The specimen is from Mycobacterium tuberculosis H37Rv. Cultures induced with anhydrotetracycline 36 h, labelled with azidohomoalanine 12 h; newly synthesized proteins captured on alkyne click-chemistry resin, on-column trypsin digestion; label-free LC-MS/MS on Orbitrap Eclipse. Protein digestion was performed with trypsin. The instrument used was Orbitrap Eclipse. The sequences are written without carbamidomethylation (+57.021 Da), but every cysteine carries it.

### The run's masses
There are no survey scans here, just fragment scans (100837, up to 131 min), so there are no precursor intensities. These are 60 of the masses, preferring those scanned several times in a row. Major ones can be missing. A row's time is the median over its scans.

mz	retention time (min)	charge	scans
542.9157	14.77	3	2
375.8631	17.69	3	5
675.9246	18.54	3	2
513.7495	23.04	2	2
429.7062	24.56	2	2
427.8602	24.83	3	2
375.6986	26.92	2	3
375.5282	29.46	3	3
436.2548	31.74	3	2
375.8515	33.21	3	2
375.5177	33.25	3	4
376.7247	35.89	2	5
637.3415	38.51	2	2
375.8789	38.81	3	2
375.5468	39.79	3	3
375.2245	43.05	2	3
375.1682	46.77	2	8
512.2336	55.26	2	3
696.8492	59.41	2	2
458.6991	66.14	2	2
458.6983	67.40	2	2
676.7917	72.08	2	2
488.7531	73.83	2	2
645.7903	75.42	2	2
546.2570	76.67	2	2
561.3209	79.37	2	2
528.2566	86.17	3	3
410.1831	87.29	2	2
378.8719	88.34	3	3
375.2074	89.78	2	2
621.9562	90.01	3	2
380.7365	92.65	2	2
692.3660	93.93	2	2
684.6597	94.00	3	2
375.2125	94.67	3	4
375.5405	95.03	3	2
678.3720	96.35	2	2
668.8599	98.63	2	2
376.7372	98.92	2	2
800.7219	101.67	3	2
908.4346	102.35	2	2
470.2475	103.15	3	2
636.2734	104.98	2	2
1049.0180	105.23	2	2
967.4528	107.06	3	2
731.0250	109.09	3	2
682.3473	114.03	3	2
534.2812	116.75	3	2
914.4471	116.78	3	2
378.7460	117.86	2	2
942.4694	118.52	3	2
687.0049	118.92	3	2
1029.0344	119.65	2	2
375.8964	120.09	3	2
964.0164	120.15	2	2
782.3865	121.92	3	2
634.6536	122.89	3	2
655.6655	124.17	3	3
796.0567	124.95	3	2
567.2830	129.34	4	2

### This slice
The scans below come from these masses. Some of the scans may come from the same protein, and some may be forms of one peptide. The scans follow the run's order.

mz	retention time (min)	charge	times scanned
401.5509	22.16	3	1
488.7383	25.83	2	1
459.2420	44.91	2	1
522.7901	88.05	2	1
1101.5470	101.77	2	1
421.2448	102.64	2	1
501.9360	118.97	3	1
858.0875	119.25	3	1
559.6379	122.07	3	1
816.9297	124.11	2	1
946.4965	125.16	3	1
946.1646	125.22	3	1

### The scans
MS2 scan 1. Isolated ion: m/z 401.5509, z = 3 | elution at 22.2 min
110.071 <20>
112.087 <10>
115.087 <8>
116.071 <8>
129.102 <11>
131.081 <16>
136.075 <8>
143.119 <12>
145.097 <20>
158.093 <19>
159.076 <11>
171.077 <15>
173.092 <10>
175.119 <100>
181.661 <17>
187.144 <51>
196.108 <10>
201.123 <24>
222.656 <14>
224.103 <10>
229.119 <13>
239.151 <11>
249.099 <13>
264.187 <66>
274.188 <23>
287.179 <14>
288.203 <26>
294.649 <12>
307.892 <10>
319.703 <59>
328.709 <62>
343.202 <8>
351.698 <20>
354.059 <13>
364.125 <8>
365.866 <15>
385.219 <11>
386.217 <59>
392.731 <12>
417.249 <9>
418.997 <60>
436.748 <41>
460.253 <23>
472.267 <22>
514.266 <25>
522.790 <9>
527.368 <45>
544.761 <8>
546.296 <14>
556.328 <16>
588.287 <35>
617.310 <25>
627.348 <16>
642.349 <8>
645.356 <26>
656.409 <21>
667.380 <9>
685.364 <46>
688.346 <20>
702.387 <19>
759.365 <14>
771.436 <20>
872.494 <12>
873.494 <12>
Peptide: NATLTSPELTR
Probability correct: 40%
Source protein: DUF7455 domain-containing protein (CAB90_03040, A0A2I7WAC2), if the peptide is right
Ion assignments: y1 = 175.119, y6 = 702.387, y6^2 = 351.698, b6 = 588.287, b7 = 685.364, a2 = 158.093, imm(R-NH3) = 112.087

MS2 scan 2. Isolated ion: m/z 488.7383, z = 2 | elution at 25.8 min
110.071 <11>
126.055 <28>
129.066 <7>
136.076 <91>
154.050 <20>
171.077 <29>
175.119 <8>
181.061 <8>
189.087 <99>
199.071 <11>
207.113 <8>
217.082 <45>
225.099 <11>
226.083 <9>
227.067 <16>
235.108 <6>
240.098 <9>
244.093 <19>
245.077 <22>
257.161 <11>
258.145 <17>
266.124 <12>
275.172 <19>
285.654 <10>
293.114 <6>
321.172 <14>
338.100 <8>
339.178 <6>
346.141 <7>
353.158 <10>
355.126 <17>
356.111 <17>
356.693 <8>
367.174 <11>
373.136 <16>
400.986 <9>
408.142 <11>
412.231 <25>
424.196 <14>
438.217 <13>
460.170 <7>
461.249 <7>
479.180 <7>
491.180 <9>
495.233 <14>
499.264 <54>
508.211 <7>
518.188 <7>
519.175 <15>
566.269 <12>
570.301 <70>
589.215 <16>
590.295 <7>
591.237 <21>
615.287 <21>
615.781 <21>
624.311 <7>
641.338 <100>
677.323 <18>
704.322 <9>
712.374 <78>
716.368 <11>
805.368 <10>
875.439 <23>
Peptide: GELSESGAAR
Probability correct: 90%
Source protein: Uncharacterized protein (Rv3243c, O05888)
Ion assignments: y1 = 175.119, y5 = 461.249, y6 = 590.295, y7 = 677.323
Likely interfering peptide: SEQDEYAAASHQK (3+, m/z 488.55): b2 = 217.082, y2 = 275.172, y3 = 412.231, b4 = 460.170, y4 = 499.264, y5 = 570.301, y6 = 641.338, y7 = 712.374, y8 = 875.439

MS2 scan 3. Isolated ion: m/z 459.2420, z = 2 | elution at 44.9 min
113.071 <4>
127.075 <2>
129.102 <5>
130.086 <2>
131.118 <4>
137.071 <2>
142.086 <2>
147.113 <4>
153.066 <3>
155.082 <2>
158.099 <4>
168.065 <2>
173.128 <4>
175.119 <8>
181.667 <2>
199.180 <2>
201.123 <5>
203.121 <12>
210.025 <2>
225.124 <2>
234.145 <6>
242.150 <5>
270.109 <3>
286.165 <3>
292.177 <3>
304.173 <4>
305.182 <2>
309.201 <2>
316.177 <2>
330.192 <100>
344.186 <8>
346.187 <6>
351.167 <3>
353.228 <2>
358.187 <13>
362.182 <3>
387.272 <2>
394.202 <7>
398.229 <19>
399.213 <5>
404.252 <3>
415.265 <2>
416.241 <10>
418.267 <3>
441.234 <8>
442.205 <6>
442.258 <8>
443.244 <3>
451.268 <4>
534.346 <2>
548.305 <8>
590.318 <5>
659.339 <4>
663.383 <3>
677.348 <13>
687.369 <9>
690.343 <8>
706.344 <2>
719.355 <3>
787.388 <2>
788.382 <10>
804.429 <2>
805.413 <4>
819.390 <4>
Peptide: MVPGDLGTK
Probability correct: 90%
Source protein: 3-oxosteroid 1-dehydrogenase (kstD, P71864)
Ion assignments: y1 = 147.113, y3 = 305.182, y4 = 418.267, y6 = 590.318, y7 = 687.369, y7^2 = 344.186, y1-H2O = 129.102, y1-NH3 = 130.086, y4-NH3^2 = 201.123, a2 = 203.121

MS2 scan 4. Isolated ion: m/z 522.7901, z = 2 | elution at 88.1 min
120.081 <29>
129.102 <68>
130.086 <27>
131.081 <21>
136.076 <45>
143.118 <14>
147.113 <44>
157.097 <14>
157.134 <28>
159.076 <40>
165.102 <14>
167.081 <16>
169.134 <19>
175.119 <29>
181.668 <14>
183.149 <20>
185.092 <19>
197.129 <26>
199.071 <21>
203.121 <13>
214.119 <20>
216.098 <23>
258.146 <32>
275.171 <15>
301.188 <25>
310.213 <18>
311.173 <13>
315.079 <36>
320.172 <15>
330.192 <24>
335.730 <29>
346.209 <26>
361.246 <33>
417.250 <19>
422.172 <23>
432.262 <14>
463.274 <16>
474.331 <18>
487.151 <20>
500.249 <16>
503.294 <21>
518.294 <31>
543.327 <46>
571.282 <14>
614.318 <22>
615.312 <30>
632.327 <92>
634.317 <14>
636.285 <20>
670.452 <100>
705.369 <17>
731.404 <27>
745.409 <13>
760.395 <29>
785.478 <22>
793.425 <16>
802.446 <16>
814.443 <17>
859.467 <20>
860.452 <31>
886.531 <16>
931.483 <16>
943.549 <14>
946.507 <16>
Peptide: LADELGISAR
Probability correct: 85%
Source protein: D-inositol 3-phosphate glycosyltransferase (mshA, P9WMY7)
Ion assignments: y1 = 175.119, y5 = 503.294, y8 = 860.452, y9 = 931.483, a2 = 157.134
Likely interfering peptide: TGTDPVITLK (2+, m/z 522.80): y1 = 147.113, b2 = 159.076, y3 = 361.246, y4 = 474.331, y6 = 670.452, y7 = 785.478, y9 = 943.549

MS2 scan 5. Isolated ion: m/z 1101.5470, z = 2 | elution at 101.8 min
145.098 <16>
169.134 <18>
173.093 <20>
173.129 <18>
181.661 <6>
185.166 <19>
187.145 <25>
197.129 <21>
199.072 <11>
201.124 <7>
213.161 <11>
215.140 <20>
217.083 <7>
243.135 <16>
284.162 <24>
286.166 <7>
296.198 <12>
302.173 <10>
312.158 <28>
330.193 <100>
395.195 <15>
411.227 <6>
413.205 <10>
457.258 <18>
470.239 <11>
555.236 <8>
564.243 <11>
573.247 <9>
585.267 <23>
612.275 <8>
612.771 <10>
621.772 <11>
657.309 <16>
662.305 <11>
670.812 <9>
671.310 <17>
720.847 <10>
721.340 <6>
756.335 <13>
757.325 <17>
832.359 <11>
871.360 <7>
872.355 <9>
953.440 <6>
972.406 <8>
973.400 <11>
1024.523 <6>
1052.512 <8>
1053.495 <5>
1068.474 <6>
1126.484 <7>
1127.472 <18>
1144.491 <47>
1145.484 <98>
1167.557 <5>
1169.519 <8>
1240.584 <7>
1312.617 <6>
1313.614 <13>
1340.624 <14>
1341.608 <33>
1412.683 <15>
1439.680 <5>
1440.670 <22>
Peptide: TATDGN(deam)DRPTDPVVIESITIS
Probability correct: 60%
Source protein: Peptidyl-prolyl cis-trans isomerase A (ppiA, P9WHW3), if the peptide is right
Ion assignments: b2 = 173.093, b8 = 832.359, b11 = 1145.484, b11^2 = 573.247, b12^2 = 621.772, b13 = 1341.608, b13^2 = 671.310, b14 = 1440.670, b14^2 = 720.847, y2-H2O = 201.124, y3-H2O = 302.173, b11-H2O = 1127.472, b11-H2O^2 = 564.243, b12-H2O^2 = 612.771, b13-H2O^2 = 662.305, a2 = 145.098, a13 = 1313.614, a14 = 1412.683, internal PVV = 296.198, internal DPV = 312.158, internal DPVV = 411.227, internal TDPV = 413.205, internal DRPT = 470.239

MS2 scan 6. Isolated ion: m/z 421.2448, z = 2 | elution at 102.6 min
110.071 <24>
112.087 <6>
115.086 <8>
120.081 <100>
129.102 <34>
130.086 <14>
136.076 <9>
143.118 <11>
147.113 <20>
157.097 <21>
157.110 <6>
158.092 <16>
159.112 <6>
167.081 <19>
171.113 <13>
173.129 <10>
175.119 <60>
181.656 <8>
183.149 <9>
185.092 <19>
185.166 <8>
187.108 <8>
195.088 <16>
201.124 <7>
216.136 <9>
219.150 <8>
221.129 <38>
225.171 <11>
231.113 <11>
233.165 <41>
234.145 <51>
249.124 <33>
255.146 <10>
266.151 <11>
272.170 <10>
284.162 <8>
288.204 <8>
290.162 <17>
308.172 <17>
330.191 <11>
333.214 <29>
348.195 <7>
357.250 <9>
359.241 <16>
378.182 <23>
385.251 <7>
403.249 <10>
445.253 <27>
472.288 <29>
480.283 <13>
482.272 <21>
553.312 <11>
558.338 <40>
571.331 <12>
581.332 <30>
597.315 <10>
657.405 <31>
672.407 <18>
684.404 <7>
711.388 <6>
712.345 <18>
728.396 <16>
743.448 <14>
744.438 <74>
Peptide: LFTFVSK
Probability correct: 99%
Source protein: Conserved protein (Rv2061c, O86340)
Ion assignments: y1 = 147.113, y2 = 234.145, y3 = 333.214, y4 = 480.283, y5 = 581.332, y6 = 728.396, y1-H2O = 129.102, y1-NH3 = 130.086, y2-H2O = 216.136, a2 = 233.165, internal TFV = 348.195, imm(F) = 120.081
Likely interfering peptide: RLPDALR (2+, m/z 420.76): y1 = 175.119, y2 = 288.204, y3 = 359.241, b4 = 482.272, b5 = 553.312, y6 = 684.404

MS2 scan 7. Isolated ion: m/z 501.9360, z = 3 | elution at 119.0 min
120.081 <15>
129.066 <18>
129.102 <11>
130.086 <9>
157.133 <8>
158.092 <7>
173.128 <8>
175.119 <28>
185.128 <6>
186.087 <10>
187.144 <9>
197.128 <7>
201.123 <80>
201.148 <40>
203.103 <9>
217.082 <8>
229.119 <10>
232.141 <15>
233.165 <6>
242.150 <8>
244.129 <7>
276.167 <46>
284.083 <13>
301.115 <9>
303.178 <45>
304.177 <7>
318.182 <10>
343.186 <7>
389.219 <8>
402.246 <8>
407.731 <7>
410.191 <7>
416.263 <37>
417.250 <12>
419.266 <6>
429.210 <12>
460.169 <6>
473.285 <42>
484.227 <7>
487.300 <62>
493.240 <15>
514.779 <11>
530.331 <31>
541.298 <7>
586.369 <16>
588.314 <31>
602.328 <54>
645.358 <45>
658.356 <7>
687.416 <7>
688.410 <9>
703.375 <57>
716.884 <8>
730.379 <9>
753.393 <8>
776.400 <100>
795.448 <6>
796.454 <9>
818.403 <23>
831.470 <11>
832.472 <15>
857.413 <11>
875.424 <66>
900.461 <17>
Peptide: AGSLFVDRPLGDTR
Probability correct: 90%
Source protein: Conserved protein (Rv3237c, O05882)
Ion assignments: y1 = 175.119, y2 = 276.167, y6 = 658.356, y7^2 = 407.731, y9^2 = 514.779, y10^2 = 588.314, y13^2 = 716.884, b2 = 129.066, y1-NH3 = 158.092, imm(F) = 120.081
Likely interfering peptide: TTLTAALGSTLAQVR (3+, m/z 501.62): b2 = 203.103, y3 = 402.246, y4 = 473.285, y5 = 586.369, y6 = 687.416, y8 = 831.470

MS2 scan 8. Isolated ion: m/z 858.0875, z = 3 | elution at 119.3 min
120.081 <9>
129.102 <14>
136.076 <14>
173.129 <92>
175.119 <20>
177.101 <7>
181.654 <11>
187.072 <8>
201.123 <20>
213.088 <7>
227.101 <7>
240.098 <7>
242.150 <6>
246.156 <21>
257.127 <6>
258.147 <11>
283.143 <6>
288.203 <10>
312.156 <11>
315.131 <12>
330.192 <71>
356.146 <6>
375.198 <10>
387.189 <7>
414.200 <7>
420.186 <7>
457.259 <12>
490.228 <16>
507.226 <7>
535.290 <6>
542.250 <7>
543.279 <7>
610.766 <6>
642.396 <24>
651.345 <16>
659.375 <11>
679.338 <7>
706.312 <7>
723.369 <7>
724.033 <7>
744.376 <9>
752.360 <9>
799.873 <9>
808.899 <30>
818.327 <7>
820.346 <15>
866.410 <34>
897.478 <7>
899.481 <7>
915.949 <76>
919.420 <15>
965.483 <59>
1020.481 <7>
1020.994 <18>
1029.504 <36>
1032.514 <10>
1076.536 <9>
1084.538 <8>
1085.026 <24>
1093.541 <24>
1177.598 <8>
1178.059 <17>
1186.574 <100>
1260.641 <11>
Peptide: TVGEQQVVDEADRLIVNTDDEAR
Probability correct: 99%
Source protein: D-inositol 3-phosphate glycosyltransferase (mshA, P9WMY7)
Ion assignments: y1 = 175.119, y2 = 246.156, y3 = 375.198, y4 = 490.228, y6 = 706.312, y7 = 820.346, y8 = 919.420, y9 = 1032.514, y11^2 = 651.345, y13^2 = 744.376, y14^2 = 808.899, y15^2 = 866.410, y16^2 = 915.949, y17^2 = 965.483, y18^2 = 1029.504, y19^2 = 1093.541, y21^2 = 1186.574, b2 = 201.123, b3 = 258.147, b4 = 387.189, y18-NH3^2 = 1020.994, y19-H2O^2 = 1084.538, y19-NH3^2 = 1085.026, y21-NH3^2 = 1178.059, a2 = 173.129, internal GE = 187.072, internal QQ = 257.127, internal GEQ = 315.131, internal VGEQ = 414.200

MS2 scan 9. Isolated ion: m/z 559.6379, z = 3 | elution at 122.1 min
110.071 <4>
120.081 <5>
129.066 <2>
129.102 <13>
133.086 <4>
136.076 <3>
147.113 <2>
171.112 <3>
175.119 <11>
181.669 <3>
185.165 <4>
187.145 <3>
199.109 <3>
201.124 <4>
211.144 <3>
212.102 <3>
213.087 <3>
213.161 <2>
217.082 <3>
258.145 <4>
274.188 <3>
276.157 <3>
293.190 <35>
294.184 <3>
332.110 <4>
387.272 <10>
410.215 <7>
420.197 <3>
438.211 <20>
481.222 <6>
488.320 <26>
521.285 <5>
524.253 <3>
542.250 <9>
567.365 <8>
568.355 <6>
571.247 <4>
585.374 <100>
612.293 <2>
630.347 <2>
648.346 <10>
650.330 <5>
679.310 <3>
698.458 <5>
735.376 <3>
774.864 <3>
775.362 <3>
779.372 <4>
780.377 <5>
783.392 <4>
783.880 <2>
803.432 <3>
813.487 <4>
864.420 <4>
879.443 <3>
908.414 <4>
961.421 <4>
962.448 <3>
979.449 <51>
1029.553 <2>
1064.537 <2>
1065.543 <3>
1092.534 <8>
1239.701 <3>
Peptide: AGTAHPISEDLPTLVR
Probability correct: 99%
Source protein: Possible transcriptional regulatory protein (Probably TetR-family) (Rv3058c, P95100)
Ion assignments: y1 = 175.119, y2 = 274.188, y3 = 387.272, y4 = 488.320, y5 = 585.374, y5^2 = 293.190, y6 = 698.458, y7 = 813.487, y9 = 1029.553, y11 = 1239.701, y15^2 = 803.432, b2 = 129.066, b5 = 438.211, b7 = 648.346, b8 = 735.376, b9 = 864.420, b10 = 979.449, b11 = 1092.534, y5-H2O = 567.365, b3-H2O = 212.102, b5-H2O = 420.197, b10-H2O^2 = 481.222, a5 = 410.215, a11 = 1064.537, internal PT-CO = 171.112, internal LV-CO = 185.165, internal PT = 199.109, internal IS = 201.124, internal PI = 211.144, internal LV = 213.161, internal SE = 217.082, internal SED = 332.110, internal PISED = 542.250, imm(H) = 110.071, a11 M+1 = 1065.543

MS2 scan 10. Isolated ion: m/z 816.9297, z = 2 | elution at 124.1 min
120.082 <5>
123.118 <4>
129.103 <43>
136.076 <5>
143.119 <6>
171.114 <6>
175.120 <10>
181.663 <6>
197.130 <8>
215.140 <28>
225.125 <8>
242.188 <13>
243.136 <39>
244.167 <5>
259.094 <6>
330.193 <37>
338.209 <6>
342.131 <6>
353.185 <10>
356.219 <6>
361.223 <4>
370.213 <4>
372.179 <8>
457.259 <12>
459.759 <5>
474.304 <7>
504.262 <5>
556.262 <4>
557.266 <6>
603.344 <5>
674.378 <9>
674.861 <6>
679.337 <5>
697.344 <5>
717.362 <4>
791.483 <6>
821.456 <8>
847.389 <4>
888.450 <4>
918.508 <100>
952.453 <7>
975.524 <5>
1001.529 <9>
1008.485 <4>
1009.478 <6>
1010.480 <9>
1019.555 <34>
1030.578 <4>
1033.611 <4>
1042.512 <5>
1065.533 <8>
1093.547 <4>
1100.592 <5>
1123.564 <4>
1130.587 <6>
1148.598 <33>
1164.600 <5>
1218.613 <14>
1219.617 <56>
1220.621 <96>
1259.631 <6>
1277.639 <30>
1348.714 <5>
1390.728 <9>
Peptide: ELLEETPFAELSVR
Probability correct: 99%
Source protein: Possible transcriptional regulatory protein (Probably TetR-family) (Rv3058c, P95100)
Ion assignments: y1 = 175.120, y3 = 361.223, y4 = 474.304, y5 = 603.344, y6 = 674.378, y7 = 821.456, y8 = 918.508, y8^2 = 459.759, y9 = 1019.555, y10 = 1148.598, y11 = 1277.639, y12 = 1390.728, b2 = 243.136, b3 = 356.219, y10-H2O = 1130.587, y11-H2O = 1259.631, b2-H2O = 225.125, b3-H2O = 338.209, b6-H2O = 697.344, a2 = 215.140, internal EE = 259.094, internal LEE = 372.179, imm(F) = 120.082

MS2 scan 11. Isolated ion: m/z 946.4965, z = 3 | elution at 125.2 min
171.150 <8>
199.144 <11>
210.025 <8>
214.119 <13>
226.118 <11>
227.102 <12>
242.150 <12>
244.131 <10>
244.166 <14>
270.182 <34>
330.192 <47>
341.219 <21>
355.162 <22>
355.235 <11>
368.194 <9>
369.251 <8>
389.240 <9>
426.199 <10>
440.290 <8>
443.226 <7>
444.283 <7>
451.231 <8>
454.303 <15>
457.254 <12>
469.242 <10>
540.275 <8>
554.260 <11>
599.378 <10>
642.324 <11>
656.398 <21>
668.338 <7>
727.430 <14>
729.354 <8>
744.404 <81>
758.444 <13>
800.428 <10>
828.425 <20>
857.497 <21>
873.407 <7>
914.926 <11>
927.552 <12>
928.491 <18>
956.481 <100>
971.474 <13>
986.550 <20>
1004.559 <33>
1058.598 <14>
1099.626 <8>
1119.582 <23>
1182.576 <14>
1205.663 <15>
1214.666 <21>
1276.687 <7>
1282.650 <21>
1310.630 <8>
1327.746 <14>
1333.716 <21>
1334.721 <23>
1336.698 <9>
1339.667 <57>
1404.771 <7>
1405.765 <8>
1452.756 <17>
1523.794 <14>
Peptide: AALRDDSVQPEQAQLDIEVTNVLSPK as its M+1 isotope
Probability correct: 99%
Source protein: Uncharacterized protein Rv0883c (Rv0883c, P9WKQ7)
Ion assignments: y2 = 244.166, y4 = 444.283, y7 = 758.444, y9 = 986.550, y10 = 1099.626, y11 = 1214.666, y12 = 1327.746, b6 = 642.324, b7 = 729.354, b8 = 828.425, b9 = 956.481, b11 = 1182.576, b12 = 1310.630, y23-NH3^2 = 1282.650, b25-H2O^2 = 1336.698, a8 = 800.428, a9 = 928.491, internal QPE = 355.162, internal PEQA = 426.199, internal PEQAQ = 554.260

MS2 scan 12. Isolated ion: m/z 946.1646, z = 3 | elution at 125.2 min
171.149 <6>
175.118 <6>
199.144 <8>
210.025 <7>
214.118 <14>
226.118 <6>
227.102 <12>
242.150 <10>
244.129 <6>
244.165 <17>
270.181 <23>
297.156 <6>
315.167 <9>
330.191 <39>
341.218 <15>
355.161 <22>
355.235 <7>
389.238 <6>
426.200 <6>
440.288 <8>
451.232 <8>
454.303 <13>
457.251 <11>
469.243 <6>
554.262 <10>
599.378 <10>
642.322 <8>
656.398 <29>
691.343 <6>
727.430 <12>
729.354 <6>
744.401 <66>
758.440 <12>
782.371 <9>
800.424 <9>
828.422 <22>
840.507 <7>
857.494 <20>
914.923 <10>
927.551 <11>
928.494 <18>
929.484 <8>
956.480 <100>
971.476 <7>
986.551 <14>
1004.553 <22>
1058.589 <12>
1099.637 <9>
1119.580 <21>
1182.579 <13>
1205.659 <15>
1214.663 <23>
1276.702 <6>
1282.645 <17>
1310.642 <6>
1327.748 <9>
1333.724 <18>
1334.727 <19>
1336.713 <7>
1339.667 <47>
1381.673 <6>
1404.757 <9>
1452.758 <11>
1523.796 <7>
Peptide: AALRDDSVQPEQAQLDIEVTNVLSPK
Probability correct: 99%
Source protein: Uncharacterized protein Rv0883c (Rv0883c, P9WKQ7)
Ion assignments: y2 = 244.165, y7 = 758.440, y9 = 986.551, y10 = 1099.637, y11 = 1214.663, y12 = 1327.748, b6 = 642.322, b7 = 729.354, b8 = 828.422, b9 = 956.480, b11 = 1182.579, b12 = 1310.642, b13 = 1381.673, b13^2 = 691.343, y23-NH3^2 = 1282.645, a8 = 800.424, internal SVQ-H2O = 297.156, internal SVQ = 315.167, internal QPE = 355.161, internal PEQA = 426.200, internal PEQAQ = 554.262

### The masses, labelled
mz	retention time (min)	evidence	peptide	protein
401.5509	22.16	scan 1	NATLTSPELTR (only a guess)	DUF7455 domain-containing protein (A0A2I7WAC2), if the peptide is right
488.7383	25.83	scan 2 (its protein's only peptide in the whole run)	GELSESGAAR	Uncharacterized protein (O05888) (rests on one peptide)
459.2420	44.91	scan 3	MVPGDLGTK	kstD
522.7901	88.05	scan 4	LADELGISAR	mshA
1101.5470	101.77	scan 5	TATDGN(deam)DRPTDPVVIESITIS (uncertain)	ppiA, if the peptide is right
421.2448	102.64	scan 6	LFTFVSK	Conserved protein (O86340)
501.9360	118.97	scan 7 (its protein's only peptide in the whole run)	AGSLFVDRPLGDTR	Conserved protein (O05882) (rests on one peptide)
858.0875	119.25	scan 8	TVGEQQVVDEADRLIVNTDDEAR	mshA
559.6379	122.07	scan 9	AGTAHPISEDLPTLVR	Possible transcriptional regulatory protein (Probably TetR-family) (P95100)
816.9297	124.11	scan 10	ELLEETPFAELSVR	Possible transcriptional regulatory protein (Probably TetR-family) (P95100)
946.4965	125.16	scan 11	AALRDDSVQPEQAQLDIEVTNVLSPK as its M+1 isotope	Rv0883c
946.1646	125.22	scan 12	AALRDDSVQPEQAQLDIEVTNVLSPK	Rv0883c

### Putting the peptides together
- Scans 4 and 8: 2 peptides of D-inositol 3-phosphate glycosyltransferase (mshA, P9WMY7). These scans cover residues 200-222 and 315-324 of its 480 residues.
- Scans 9 and 10: 2 peptides of Possible transcriptional regulatory protein (Probably TetR-family) (Rv3058c, P95100). These scans cover residues 32-45 and 156-171 of its 216 residues.